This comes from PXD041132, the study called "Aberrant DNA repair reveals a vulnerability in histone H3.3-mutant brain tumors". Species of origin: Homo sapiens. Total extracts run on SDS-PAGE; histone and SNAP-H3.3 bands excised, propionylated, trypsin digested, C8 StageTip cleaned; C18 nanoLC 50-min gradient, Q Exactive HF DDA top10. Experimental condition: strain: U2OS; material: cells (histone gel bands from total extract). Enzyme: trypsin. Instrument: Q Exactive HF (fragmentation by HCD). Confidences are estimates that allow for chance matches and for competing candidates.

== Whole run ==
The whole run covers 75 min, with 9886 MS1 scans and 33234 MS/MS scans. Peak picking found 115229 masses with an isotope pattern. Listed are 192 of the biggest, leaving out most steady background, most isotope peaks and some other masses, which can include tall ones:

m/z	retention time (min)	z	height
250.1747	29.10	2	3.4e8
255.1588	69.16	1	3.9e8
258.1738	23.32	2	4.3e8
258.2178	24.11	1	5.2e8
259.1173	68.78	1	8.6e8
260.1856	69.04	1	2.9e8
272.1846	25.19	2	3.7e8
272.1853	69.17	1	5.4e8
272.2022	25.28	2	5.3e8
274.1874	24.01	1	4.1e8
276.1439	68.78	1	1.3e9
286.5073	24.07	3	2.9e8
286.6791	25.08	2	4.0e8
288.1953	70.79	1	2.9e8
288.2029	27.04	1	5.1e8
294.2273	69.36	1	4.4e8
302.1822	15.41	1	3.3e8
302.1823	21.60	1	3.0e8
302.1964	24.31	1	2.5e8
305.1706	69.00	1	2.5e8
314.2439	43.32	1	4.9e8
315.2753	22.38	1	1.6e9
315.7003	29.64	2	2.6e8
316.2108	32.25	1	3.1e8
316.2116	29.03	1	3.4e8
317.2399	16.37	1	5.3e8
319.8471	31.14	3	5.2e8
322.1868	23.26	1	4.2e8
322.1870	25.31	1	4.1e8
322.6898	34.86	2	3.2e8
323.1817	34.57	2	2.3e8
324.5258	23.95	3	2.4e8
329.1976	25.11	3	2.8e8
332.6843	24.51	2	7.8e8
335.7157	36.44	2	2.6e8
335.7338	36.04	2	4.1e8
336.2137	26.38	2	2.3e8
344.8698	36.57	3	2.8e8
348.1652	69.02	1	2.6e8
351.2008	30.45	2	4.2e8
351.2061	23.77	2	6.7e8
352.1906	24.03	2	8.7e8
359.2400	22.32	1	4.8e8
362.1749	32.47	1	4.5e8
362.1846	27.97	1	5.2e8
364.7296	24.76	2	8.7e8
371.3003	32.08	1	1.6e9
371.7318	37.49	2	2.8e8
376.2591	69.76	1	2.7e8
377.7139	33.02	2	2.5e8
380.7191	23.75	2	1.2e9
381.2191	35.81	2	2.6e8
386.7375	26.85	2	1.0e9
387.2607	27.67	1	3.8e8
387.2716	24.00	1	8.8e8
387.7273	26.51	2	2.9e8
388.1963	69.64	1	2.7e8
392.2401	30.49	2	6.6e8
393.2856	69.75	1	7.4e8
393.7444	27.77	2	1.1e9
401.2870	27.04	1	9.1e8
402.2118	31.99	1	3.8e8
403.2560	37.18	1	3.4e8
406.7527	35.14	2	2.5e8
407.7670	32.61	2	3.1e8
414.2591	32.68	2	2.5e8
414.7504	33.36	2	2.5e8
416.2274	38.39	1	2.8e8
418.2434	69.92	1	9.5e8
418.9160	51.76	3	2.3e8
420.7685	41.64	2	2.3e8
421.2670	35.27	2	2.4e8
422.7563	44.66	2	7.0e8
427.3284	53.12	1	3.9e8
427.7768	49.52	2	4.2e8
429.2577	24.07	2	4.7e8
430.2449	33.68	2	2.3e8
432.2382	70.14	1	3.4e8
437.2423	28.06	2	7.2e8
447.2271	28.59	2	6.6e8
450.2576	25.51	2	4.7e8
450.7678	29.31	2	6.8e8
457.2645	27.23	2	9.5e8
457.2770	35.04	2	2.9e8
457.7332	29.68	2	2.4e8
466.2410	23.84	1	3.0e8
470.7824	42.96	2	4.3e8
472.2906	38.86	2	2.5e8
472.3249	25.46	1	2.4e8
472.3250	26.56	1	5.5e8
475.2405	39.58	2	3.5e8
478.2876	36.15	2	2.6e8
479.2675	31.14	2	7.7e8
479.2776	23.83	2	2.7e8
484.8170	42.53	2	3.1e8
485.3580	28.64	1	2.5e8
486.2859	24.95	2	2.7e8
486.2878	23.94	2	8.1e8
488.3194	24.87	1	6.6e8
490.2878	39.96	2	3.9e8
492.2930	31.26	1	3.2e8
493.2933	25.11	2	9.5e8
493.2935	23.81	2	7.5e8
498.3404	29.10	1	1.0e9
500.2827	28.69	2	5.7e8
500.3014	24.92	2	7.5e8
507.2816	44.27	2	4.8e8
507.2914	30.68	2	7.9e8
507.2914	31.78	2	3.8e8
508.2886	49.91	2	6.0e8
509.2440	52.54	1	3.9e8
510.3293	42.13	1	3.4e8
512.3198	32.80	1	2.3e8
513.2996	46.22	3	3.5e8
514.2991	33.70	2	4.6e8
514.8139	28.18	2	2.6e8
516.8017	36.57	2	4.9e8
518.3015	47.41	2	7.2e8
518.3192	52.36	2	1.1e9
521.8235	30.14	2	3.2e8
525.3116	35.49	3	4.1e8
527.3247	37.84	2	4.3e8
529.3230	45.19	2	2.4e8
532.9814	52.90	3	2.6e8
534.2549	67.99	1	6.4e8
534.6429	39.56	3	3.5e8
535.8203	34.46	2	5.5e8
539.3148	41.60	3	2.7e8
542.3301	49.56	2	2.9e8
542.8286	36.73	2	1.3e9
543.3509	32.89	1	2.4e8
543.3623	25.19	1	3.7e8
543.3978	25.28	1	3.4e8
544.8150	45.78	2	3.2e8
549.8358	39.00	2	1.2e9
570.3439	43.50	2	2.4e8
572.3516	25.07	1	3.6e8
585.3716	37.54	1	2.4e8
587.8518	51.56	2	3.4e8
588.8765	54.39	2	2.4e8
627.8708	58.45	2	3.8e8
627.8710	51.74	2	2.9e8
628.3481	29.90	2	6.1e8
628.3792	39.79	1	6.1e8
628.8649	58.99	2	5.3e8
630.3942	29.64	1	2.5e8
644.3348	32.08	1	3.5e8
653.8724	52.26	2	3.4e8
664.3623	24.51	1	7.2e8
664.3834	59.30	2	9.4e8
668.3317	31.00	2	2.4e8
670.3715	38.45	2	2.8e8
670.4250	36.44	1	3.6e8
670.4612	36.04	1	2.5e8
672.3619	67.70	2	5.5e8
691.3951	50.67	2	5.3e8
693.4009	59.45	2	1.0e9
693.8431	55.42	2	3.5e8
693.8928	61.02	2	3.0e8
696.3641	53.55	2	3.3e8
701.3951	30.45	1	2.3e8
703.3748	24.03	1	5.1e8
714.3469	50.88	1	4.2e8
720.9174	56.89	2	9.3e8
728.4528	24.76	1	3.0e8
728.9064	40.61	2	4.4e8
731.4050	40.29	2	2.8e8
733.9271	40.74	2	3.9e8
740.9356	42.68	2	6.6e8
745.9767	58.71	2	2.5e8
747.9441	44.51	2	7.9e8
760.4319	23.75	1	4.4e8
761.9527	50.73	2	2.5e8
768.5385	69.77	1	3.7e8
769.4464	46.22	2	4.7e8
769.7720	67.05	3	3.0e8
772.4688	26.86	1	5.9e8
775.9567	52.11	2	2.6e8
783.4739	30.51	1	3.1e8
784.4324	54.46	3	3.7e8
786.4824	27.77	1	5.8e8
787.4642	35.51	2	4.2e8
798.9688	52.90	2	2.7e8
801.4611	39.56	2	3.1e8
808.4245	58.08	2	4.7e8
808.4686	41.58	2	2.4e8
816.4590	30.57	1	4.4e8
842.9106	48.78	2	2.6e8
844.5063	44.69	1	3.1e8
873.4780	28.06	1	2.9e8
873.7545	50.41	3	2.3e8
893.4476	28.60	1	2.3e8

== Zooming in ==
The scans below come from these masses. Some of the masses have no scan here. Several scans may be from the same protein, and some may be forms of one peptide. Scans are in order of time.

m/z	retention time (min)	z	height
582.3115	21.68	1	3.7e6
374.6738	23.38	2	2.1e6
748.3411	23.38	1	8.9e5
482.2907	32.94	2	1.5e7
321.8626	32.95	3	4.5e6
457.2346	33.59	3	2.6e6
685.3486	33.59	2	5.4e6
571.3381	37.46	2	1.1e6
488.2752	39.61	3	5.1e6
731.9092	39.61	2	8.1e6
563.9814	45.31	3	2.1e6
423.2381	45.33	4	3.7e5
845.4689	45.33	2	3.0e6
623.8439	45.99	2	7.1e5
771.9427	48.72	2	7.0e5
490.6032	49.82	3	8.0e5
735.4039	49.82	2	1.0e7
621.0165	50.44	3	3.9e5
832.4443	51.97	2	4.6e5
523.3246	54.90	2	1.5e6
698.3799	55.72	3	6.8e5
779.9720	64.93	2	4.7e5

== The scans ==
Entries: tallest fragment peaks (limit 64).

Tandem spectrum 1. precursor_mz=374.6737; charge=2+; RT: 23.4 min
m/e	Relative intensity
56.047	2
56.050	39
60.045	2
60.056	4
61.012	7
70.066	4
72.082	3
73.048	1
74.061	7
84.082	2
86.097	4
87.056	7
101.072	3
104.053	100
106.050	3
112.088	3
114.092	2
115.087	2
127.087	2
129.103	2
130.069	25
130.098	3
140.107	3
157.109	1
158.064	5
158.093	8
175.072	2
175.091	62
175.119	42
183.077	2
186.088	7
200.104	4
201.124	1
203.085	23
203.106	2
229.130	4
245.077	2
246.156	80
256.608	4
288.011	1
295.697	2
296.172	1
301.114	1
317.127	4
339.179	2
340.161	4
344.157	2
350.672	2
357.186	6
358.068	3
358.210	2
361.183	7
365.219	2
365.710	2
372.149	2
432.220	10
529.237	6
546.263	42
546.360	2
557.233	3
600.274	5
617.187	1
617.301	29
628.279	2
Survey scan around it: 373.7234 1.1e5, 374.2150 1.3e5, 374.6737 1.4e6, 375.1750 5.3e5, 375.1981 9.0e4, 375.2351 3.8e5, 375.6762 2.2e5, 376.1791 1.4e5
Top hit: MANADAR, 0.99
From: Procollagen-lysine,2-oxoglutarate 5-dioxygenase 1 (PLOD1, Q02809)
Ions assigned:
  104.05 immonium M
  246.16 y2
  175.09 a2
  546.26 y5
  175.12 y1
  617.30 y6
  203.09 b2
  432.22 y4
  158.09 y1-NH3
  361.18 y3
  87.06 immonium N
  186.09 int AN
  529.24 y5-NH3
  600.27 y6-NH3
  317.13 b3
  229.13 y2-NH3
  112.09 immonium R-NH3
  344.16 y3-NH3
  372.15 int ANAD
  301.11 int NAD
  157.11 y1-H2O

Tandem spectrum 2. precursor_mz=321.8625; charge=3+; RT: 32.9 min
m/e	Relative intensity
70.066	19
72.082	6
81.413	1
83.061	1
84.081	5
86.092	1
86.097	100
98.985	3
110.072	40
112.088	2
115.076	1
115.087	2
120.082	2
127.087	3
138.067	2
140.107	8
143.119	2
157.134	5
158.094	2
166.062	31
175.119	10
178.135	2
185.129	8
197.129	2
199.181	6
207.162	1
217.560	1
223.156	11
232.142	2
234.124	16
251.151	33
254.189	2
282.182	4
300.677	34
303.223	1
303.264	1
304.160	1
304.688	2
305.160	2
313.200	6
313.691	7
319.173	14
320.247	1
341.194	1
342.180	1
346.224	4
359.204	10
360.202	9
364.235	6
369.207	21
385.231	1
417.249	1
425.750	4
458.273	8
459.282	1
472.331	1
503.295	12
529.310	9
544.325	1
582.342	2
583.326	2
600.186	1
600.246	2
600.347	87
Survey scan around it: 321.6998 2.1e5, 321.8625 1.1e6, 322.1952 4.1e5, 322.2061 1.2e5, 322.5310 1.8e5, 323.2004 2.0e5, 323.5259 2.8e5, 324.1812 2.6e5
Top hit: LIHPK[Propionyl]SGR, 0.90
From: Adenylate kinase 2, mitochondrial (AK2, P54819)
Ions assigned:
  86.10 immonium L/I
  600.35 y5
  110.07 immonium H
  300.68 y5 2+
  251.15 int IH
  369.21 y6 2+
  70.07 immonium P
  319.17 y3
  503.30 y4
  223.16 int IH-CO
  175.12 y1
  360.20 y6-H2O 2+
  199.18 a2
  364.24 b3
  282.18 int PK[Propionyl]
  346.22 b3-H2O
  425.75 y7 2+
  158.09 y1-NH3
  112.09 immonium R-NH3
  583.33 y5-NH3
  582.34 y5-H2O
  232.14 y2
  254.19 int PK[Propionyl]-CO

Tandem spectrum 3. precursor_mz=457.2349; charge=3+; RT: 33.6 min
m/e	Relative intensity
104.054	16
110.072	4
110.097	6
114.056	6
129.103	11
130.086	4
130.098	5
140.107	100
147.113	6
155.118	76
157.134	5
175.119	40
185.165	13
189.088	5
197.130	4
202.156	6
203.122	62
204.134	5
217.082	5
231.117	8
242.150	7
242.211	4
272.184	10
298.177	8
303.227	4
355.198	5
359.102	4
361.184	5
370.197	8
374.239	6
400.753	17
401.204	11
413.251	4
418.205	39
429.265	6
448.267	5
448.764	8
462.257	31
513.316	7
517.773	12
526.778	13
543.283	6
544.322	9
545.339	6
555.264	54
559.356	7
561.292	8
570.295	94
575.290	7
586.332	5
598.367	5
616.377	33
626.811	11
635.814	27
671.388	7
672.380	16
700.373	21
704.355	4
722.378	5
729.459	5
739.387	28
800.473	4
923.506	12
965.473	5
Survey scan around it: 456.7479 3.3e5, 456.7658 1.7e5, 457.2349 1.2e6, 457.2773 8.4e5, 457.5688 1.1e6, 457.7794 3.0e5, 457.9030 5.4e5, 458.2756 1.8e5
Top hit: VMSEK[Propionyl]K[Propionyl]HGADR, 0.90
From: Protein phosphatase 1A (PPM1A, P35813)
Ions assigned:
  570.30 y9 2+
  203.12 a2
  555.26 y5
  175.12 y1
  418.21 y4
  462.26 y7 2+
  739.39 y6
  635.81 y10 2+
  104.05 immonium M
  526.78 y8 2+
  923.51 y7
  517.77 y8-H2O 2+
  401.20 int SEK[Propionyl]
  626.81 y10-H2O 2+
  370.20 y6 2+
  561.29 y9-H2O 2+
  231.12 b2
  189.09 int SE-CO
  217.08 int SE
  361.18 y3
  110.07 immonium H

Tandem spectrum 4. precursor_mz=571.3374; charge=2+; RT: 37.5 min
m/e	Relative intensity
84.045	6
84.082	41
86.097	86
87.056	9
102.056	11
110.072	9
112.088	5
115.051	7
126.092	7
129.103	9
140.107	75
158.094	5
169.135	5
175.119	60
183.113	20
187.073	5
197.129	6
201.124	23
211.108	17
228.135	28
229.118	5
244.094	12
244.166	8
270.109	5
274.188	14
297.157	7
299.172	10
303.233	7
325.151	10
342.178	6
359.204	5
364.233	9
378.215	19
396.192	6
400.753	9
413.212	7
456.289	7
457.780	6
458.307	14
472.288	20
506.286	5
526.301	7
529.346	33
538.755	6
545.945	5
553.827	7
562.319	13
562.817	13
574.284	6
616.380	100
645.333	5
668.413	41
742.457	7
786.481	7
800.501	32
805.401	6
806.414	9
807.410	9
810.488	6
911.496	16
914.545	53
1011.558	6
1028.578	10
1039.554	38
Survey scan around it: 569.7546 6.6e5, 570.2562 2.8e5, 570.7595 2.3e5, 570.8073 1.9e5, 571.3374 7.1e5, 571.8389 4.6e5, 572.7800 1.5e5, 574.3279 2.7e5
Top hit: LNNK[Propionyl]SAK[Propionyl]VR, 0.90
From: Splicing factor 3B subunit 1 (SF3B1, O75533)
Ions assigned:
  616.38 y5
  86.10 immonium L/I
  175.12 y1
  914.55 y7
  529.35 y4
  800.50 y6
  228.14 b2
  211.11 b2-NH3
  274.19 y2
  458.31 y3
  299.17 int NK[Propionyl]
  325.15 b3-NH3
  1028.58 y8
  400.75 y6 2+
  87.06 immonium N
  413.21 int NNK[Propionyl]
  526.30 b4
  457.78 y7 2+
  342.18 b3
  1011.56 y8-NH3
  112.09 immonium R-NH3
  506.29 y8-NH3 2+
  158.09 y1-NH3

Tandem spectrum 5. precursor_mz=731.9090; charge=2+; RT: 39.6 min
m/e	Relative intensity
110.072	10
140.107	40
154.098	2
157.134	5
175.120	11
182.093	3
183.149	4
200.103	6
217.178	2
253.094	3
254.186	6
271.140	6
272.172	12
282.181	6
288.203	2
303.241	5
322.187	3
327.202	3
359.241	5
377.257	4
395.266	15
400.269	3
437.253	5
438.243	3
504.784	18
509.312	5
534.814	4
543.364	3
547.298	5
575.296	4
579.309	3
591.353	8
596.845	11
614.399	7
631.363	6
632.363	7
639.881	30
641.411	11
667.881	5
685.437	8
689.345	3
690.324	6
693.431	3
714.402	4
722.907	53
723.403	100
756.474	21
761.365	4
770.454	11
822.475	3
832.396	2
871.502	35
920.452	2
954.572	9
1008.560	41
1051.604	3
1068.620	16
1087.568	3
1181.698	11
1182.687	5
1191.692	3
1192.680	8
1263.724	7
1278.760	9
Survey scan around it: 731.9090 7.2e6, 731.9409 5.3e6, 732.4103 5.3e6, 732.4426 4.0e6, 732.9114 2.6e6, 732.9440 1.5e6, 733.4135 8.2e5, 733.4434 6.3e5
Top hit: QAAK[Propionyl]HDAAAK[Propionyl]ALR, 0.90
From: Double-stranded RNA-binding protein Staufen homolog 1 (STAU1, O95793)
Ions assigned:
  723.40 p-NH3 2+
  722.91 p-H2O 2+
  1008.56 y9
  871.50 y8
  756.47 y7
  504.78 y9 2+
  175.12 y1
  596.85 y10 2+
  110.07 immonium H
  1192.68 y10
  685.44 y6
  614.40 y5
  632.36 y11 2+
  1263.72 y11
  690.32 b6-NH3
  271.14 b3
  200.10 b2
  667.88 y12 2+
  359.24 y3
  437.25 b4-H2O
  575.30 b5-NH3
  761.37 b7-NH3
  253.09 int HD
  543.36 y4
  322.19 int K[Propionyl]H
  579.31 b11-H2O 2+
  182.09 b2-H2O
  327.20 int AAK[Propionyl]
  832.40 b8-NH3
  288.20 y2
  920.45 b9

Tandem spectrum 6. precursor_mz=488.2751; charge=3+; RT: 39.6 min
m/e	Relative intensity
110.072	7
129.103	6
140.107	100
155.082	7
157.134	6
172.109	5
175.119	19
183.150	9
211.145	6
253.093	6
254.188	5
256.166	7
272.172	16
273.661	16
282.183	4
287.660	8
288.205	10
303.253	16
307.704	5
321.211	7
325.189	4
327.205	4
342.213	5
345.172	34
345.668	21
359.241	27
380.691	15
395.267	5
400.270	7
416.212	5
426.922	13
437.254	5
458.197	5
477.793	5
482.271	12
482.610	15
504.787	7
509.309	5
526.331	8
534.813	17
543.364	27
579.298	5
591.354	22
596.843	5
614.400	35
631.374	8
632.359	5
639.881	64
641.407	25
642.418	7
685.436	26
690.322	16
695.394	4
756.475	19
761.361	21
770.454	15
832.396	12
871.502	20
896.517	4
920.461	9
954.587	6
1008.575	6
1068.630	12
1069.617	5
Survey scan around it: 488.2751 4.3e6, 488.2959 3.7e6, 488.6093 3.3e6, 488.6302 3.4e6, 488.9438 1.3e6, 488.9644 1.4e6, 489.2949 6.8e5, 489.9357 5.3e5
The same neutral mass as scan 5, in a different charge state and at about the same time. Recurring here: that scan's y4, y5, y6, y7, y8, y9 2+, y10 2+ and y11 2+.
Top hit: QAAK[Propionyl]HDAAAK[Propionyl]ALR, 0.90
From: Double-stranded RNA-binding protein Staufen homolog 1 (STAU1, O95793)
Ions assigned:
  614.40 y5
  345.17 b6-H2O 2+
  543.36 y4
  359.24 y3
  685.44 y6
  761.36 b7-NH3
  345.67 b6-NH3 2+
  871.50 y8
  175.12 y1
  756.48 y7
  690.32 b6-NH3
  380.69 b7-H2O 2+
  482.61 p-H2O 3+ M+1
  832.40 b8-NH3
  482.27 p-H2O 3+
  288.21 y2
  920.46 b9
  526.33 y4-NH3
  287.66 b5-H2O 2+
  110.07 immonium H
  504.79 y9 2+
  256.17 int AK[Propionyl]
  253.09 int HD
  416.21 b8-H2O 2+
  307.70 y5 2+
  596.84 y10 2+
  437.25 b4-H2O
  342.21 y3-NH3
  172.11 a2
  632.36 y11 2+
  327.21 int AAK[Propionyl]

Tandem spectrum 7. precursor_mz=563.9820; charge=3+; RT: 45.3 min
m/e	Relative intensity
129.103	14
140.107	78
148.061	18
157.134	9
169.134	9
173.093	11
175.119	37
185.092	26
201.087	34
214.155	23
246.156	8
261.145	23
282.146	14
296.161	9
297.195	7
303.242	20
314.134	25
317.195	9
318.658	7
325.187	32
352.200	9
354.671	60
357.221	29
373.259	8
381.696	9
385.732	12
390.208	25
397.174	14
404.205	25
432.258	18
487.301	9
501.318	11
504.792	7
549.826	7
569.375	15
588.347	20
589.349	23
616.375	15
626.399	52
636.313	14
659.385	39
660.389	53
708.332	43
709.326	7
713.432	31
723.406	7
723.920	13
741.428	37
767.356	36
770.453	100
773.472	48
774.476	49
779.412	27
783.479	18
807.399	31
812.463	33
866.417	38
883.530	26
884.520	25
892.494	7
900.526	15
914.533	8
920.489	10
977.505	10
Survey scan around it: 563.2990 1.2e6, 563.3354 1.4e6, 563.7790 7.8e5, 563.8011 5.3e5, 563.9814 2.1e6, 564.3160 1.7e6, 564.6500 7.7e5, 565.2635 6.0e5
Top hit: RHWGGNVLGPK[Propionyl]SVAR, 0.90
From: Large ribosomal subunit protein eL8 (RPL7A, P62424)
Ions assigned:
  770.45 y7
  354.67 b6 2+
  708.33 b6
  175.12 y1
  713.43 y6
  807.40 b7
  357.22 y6 2+
  779.41 a7
  883.53 y8
  404.21 b7 2+
  432.26 y4
  616.38 y5
  385.73 y7 2+
  920.49 b8
  977.51 b9
  246.16 y2
  892.49 a8

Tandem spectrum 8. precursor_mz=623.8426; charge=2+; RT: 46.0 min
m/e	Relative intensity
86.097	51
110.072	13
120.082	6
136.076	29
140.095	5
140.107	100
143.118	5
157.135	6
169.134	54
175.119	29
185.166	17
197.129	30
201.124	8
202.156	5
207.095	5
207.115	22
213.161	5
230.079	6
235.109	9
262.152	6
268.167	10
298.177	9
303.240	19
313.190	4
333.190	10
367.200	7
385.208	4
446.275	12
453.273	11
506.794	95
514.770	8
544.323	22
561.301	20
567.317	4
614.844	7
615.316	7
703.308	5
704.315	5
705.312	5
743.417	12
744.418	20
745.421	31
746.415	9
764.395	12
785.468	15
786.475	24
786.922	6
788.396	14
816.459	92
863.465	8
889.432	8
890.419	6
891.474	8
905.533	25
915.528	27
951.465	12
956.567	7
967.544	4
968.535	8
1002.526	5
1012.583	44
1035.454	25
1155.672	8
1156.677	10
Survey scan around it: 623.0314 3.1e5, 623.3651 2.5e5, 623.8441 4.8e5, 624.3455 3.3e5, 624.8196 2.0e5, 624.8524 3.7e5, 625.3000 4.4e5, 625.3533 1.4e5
Top hit: YAPVAK[Propionyl]DLASR, 0.90
From: Succinate dehydrogenase [ubiquinone] flavoprotein subunit, mitochondrial (SDHA, P31040)
Ions assigned:
  506.79 y9 2+
  816.46 y7
  169.13 int PV-CO
  86.10 immonium L/I
  1012.58 y9
  745.42 y6
  197.13 int PV
  175.12 y1
  136.08 immonium Y
  915.53 y8
  207.12 a2
  561.30 y5
  446.28 y4
  333.19 y3
  268.17 int APV
  235.11 b2
  614.84 p-H2O 2+
  262.15 y2
  567.32 int PVAK[Propionyl]D

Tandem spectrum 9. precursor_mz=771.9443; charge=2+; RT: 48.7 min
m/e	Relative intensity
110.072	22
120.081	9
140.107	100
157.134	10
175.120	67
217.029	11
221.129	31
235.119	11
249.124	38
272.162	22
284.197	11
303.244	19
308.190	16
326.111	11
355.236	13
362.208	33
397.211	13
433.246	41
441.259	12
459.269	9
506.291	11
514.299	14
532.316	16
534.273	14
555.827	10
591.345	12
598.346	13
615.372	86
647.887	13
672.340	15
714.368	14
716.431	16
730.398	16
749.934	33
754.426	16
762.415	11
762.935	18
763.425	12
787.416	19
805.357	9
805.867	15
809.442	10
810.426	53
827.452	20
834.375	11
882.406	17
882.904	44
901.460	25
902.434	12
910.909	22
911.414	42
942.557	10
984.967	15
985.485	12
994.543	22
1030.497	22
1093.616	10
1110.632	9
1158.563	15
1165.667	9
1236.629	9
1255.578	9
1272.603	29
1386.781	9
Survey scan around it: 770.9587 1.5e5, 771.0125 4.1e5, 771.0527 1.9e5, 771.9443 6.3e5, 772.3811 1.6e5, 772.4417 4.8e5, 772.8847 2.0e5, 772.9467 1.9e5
Top hit: TFLAVK[Propionyl]PDGVQRR, 0.90
From: Nucleoside diphosphate kinase 3 (NME3, Q13232)
Ions assigned:
  615.37 y5
  175.12 y1
  810.43 y7-NH3
  433.25 b4
  249.12 b2
  362.21 b3
  221.13 a2
  994.54 y8-NH3
  827.45 y7
  762.94 p-H2O 2+
  716.43 b6
  532.32 b5
  730.40 y6
  355.24 int AVK[Propionyl]
  647.89 y11 2+
  598.35 y5-NH3
  397.21 int K[Propionyl]PD
  763.43 p-NH3 2+
  591.35 y10 2+
  441.26 int GVQR
  506.29 y8 2+
  284.20 int VK[Propionyl]
  809.44 y7-H2O
  1093.62 y9-NH3
  555.83 y9 2+
  120.08 immonium F

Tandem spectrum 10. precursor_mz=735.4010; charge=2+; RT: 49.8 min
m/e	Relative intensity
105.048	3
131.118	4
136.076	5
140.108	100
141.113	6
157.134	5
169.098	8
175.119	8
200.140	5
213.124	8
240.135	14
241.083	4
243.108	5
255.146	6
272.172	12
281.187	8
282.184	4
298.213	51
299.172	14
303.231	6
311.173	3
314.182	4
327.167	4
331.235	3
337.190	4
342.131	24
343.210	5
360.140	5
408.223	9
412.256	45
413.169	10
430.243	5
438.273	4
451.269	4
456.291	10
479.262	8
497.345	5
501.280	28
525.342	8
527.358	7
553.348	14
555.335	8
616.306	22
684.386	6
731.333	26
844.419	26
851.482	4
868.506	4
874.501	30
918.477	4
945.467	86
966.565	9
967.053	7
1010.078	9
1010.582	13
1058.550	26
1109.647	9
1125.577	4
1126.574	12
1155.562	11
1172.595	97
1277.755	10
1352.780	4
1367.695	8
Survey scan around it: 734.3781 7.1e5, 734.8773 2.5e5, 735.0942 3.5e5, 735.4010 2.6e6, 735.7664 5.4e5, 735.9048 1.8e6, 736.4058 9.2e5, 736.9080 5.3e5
Top hit: LK[Propionyl]NITLDDASAPR, 0.90
From: Cold shock domain-containing protein E1 (CSDE1, O75534)
Ions assigned:
  1172.60 y11
  945.47 y9
  298.21 b2
  412.26 b3
  501.28 y5
  1058.55 y10
  731.33 y7
  844.42 y8
  616.31 y6
  299.17 int K[Propionyl]N
  272.17 y2
  1155.56 y11-NH3
  281.19 b2-NH3
  525.34 b4
  175.12 y1
  169.10 int AP
  255.15 y2-NH3
  497.35 a4
  343.21 y3
  430.24 y4
  327.17 int ASAP

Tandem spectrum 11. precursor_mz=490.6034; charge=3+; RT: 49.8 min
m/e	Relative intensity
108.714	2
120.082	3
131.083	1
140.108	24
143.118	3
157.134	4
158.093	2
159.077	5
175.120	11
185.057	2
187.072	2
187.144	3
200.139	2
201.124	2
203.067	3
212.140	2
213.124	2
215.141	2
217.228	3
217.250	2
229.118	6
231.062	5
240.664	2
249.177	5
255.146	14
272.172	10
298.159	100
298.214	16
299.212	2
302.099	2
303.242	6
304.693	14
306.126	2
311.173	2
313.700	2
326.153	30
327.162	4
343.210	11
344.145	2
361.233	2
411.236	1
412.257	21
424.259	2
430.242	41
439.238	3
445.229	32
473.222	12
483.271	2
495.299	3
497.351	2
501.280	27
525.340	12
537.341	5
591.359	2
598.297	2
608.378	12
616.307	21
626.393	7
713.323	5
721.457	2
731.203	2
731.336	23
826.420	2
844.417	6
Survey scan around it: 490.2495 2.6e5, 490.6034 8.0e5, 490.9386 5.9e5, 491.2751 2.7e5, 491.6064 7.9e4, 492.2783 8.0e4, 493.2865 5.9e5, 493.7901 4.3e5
Same neutral mass as scan 10, in a different charge state and at about the same time. Shared peaks include that scan's y1, y2, y3, y4, y5, y6, y7 and y8.
Top hit: LK[Propionyl]NITLDDASAPR, 0.90
From: Cold shock domain-containing protein E1 (CSDE1, O75534)
Ions assigned:
  430.24 y4
  501.28 y5
  731.34 y7
  412.26 b3
  616.31 y6
  298.21 b2
  255.15 y2-NH3
  304.69 b5-H2O 2+
  608.38 b5-H2O
  525.34 b4
  175.12 y1
  343.21 y3
  272.17 y2
  626.39 b5
  229.12 int LD
  844.42 y8
  159.08 int AS
  231.06 int DD
  713.32 y7-H2O
  187.14 int IT-CO
  203.07 int DD-CO
  344.15 int LDD
  361.23 b6-H2O 2+
  215.14 int IT
  483.27 y5-H2O
  313.70 b5 2+
  721.46 b6-H2O
  158.09 y1-NH3
  201.12 int LD-CO
  187.07 int DA
  302.10 int DDA
  598.30 y6-H2O
  131.08 int AS-CO

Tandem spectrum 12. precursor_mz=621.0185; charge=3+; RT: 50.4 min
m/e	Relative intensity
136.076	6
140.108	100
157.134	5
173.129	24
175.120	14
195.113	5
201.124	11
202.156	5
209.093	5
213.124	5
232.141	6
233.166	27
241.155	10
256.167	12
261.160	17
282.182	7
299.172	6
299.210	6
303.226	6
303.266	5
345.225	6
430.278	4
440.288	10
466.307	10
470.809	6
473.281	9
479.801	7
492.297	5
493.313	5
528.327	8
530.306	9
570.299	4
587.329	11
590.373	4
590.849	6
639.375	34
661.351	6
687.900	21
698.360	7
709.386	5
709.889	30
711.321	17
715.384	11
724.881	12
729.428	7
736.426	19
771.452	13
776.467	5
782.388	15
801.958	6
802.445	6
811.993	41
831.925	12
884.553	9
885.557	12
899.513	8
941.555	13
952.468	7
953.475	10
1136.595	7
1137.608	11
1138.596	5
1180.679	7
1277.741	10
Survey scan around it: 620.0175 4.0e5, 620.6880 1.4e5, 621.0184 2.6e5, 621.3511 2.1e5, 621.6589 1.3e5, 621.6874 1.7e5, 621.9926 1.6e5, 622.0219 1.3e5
Top hit: IFEPPPPK[Propionyl]K[Propionyl]QNGAIGR, 0.85
From: ATP-dependent RNA helicase DHX15 (DHX15, O43143)
Ions assigned:
  639.38 y11 2+
  233.17 a2
  687.90 y12 2+
  736.43 y13 2+
  261.16 b2
  175.12 y1
  587.33 y6
  715.38 y7
  1277.74 y11
  466.31 int PK[Propionyl]K[Propionyl]
  473.28 y5
  899.51 y8
  1180.68 y10
  698.36 y7-NH3
  590.85 y10 2+
  299.17 int GAIG
  232.14 y2
  345.23 y3
  570.30 y6-NH3

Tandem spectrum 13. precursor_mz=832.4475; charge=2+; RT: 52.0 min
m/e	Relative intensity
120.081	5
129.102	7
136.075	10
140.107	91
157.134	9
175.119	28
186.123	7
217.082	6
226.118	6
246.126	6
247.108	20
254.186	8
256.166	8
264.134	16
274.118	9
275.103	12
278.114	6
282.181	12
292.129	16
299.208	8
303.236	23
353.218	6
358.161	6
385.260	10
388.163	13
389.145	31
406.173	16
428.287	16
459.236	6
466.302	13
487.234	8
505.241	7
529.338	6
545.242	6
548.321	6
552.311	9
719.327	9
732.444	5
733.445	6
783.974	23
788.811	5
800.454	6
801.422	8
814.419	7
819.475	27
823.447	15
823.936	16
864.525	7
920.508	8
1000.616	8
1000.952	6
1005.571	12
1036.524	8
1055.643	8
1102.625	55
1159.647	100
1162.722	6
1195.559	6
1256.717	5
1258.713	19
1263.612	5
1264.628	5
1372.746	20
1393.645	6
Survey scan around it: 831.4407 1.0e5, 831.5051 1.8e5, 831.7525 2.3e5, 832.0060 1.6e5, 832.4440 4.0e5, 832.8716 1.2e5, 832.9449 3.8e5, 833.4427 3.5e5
Top hit: QYNVGPSVSK[Propionyl]YPLR, 0.90
From: Fibronectin (FN1, P02751)
Ions assigned:
  1159.65 y10
  1102.63 y9
  389.15 b3-NH3
  175.12 y1
  819.48 y6
  1372.75 y12
  1258.71 y11
  292.13 b2
  264.13 a2
  406.17 b3
  823.94 p-NH3 2+
  823.45 p-H2O 2+
  388.16 b3-H2O
  1005.57 y8
  275.10 b2-NH3
  385.26 y3
  136.08 immonium Y
  274.12 b2-H2O
  487.23 b4-H2O
  505.24 b4
  545.24 b5-NH3
  278.11 int YN
  548.32 y4
  732.44 y5

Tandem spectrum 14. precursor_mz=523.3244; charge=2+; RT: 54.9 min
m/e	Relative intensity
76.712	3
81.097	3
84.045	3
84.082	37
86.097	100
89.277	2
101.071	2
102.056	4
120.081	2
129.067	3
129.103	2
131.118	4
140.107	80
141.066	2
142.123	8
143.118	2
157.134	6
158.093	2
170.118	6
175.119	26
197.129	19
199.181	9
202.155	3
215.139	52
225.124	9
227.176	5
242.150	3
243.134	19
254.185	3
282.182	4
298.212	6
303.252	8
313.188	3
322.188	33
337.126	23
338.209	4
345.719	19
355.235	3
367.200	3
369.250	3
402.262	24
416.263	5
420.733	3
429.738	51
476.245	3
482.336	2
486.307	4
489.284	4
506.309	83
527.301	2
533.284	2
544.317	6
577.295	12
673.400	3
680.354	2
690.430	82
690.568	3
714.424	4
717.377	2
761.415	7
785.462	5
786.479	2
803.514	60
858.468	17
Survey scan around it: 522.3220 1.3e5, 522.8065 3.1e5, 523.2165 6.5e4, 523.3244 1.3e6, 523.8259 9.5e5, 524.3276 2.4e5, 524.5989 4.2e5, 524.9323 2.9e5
Top hit: ELLK[Propionyl]K[Propionyl]FR, 0.90
From: Procollagen-lysine,2-oxoglutarate 5-dioxygenase 1 (PLOD1, Q02809)
Ions assigned:
  86.10 immonium L/I
  506.31 y3
  690.43 y4
  803.51 y5
  215.14 a2
  322.19 y2
  175.12 y1
  402.26 y5 2+
  243.13 b2
  345.72 y4 2+
  199.18 int LL-CO
  225.12 b2-H2O
  298.21 int LK[Propionyl]
  227.18 int LL
  489.28 y3-NH3
  338.21 b3-H2O
  102.06 a1
  369.25 int K[Propionyl]K[Propionyl]
  84.05 immonium E-H2O
  673.40 y4-NH3
  158.09 y1-NH3
  482.34 int LK[Propionyl]K[Propionyl]
  120.08 immonium F

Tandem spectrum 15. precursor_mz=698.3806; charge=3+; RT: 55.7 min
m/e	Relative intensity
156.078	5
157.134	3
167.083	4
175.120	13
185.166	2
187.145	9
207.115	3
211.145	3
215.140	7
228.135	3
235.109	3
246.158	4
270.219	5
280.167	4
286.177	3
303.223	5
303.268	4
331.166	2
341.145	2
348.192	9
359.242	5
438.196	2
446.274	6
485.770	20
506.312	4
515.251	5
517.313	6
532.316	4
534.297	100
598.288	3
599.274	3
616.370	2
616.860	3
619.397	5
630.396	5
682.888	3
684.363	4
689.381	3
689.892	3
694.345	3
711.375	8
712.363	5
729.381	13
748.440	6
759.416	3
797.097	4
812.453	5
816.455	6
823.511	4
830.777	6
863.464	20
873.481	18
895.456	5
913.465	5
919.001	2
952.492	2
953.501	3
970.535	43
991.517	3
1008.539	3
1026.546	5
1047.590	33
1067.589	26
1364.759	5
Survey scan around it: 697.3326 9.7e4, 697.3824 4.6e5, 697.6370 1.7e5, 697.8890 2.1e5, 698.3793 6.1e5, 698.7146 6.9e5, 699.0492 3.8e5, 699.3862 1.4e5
Top hit: TLASENIPSLPPGGELASK[Propionyl]R, 0.90
From: Protein phosphatase 1A (PPM1A, P35813)
Ions assigned:
  534.30 y10 2+
  970.54 y9
  1067.59 y10
  485.77 y9 2+
  873.48 y8
  175.12 y1
  729.38 b7
  187.15 a2
  711.38 b7-H2O
  215.14 b2
  816.46 y7
  446.27 y3
  517.31 y4
  895.46 b9-H2O
  1026.55 b10
  913.47 b9
  630.40 y5
  359.24 y2
  1364.76 y13
  1008.54 b10-H2O
  599.27 b6-NH3
  682.89 y13 2+
  598.29 b6-H2O
  228.14 int NI
  286.18 b3
  211.15 int IP
  953.50 y9-NH3
  341.15 int PGGE

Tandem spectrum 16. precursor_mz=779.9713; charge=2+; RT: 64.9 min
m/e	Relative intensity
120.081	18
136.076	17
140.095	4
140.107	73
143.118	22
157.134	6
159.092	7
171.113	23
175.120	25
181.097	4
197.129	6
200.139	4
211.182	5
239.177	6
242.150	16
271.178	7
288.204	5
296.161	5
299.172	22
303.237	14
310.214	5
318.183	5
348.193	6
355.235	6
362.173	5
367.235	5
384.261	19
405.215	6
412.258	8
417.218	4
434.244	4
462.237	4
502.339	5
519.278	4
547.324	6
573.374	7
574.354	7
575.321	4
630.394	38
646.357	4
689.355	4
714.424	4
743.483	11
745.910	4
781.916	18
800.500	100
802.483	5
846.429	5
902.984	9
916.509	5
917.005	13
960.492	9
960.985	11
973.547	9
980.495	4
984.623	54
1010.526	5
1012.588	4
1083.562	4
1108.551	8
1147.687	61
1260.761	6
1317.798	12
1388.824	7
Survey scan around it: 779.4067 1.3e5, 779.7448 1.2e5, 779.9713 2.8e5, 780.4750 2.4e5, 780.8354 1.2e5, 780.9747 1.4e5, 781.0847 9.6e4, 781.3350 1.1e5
Top hit: GIAGLYK[Propionyl]GLGATLLR, 0.90
From: Mitochondrial glutamate carrier 1 (SLC25A22, Q9H936)
Ions assigned:
  800.50 y8
  1147.69 y10
  984.62 y9
  630.39 y6
  175.12 y1
  171.11 b2
  299.17 b4
  143.12 a2
  384.26 y3-NH3
  136.08 immonium Y
  242.15 b3
  1317.80 y12
  743.48 y7
  412.26 b5
  574.35 y10 2+
  1388.82 y13
  573.37 y5
  271.18 y2-NH3
  355.24 int K[Propionyl]GL
  1260.76 y11
  547.32 a6
  405.22 int YK[Propionyl]G
  348.19 int YK[Propionyl]
  502.34 y4
  288.20 y2
  575.32 b6

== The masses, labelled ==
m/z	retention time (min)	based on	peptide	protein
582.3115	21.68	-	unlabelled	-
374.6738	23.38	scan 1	MANADAR	PLOD1
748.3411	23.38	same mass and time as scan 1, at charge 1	MANADAR	PLOD1
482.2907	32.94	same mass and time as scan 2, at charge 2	LIHPK[Propionyl]SGR	AK2
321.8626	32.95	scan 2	LIHPK[Propionyl]SGR	AK2
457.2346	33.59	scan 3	VMSEK[Propionyl]K[Propionyl]HGADR	PPM1A
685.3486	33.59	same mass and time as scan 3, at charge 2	VMSEK[Propionyl]K[Propionyl]HGADR	PPM1A
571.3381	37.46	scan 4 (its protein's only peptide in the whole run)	LNNK[Propionyl]SAK[Propionyl]VR	SF3B1 (rests on one peptide)
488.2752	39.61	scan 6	QAAK[Propionyl]HDAAAK[Propionyl]ALR	STAU1
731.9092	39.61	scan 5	QAAK[Propionyl]HDAAAK[Propionyl]ALR	STAU1
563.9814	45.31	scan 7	RHWGGNVLGPK[Propionyl]SVAR	RPL7A
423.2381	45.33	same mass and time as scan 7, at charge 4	RHWGGNVLGPK[Propionyl]SVAR	RPL7A
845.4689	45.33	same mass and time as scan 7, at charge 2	RHWGGNVLGPK[Propionyl]SVAR	RPL7A
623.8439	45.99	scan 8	YAPVAK[Propionyl]DLASR	SDHA
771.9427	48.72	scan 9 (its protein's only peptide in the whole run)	TFLAVK[Propionyl]PDGVQRR	NME3 (rests on one peptide)
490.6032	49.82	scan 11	LK[Propionyl]NITLDDASAPR	CSDE1
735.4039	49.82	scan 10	LK[Propionyl]NITLDDASAPR	CSDE1
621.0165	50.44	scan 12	IFEPPPPK[Propionyl]K[Propionyl]QNGAIGR	DHX15
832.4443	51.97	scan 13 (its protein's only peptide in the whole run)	QYNVGPSVSK[Propionyl]YPLR	FN1 (rests on one peptide)
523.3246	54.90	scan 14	ELLK[Propionyl]K[Propionyl]FR	PLOD1
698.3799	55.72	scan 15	TLASENIPSLPPGGELASK[Propionyl]R	PPM1A
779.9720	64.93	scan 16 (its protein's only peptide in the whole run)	GIAGLYK[Propionyl]GLGATLLR	SLC25A22 (rests on one peptide)

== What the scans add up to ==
- Scans 1 and 14: 2 peptides of Procollagen-lysine,2-oxoglutarate 5-dioxygenase 1 (PLOD1, Q02809). These scans cover residues 112-118 and 356-362 of its 727 residues.
- Scans 3 and 15: 2 peptides of Protein phosphatase 1A (PPM1A, P35813). These scans cover residues 114-124 and 336-355 of its 382 residues.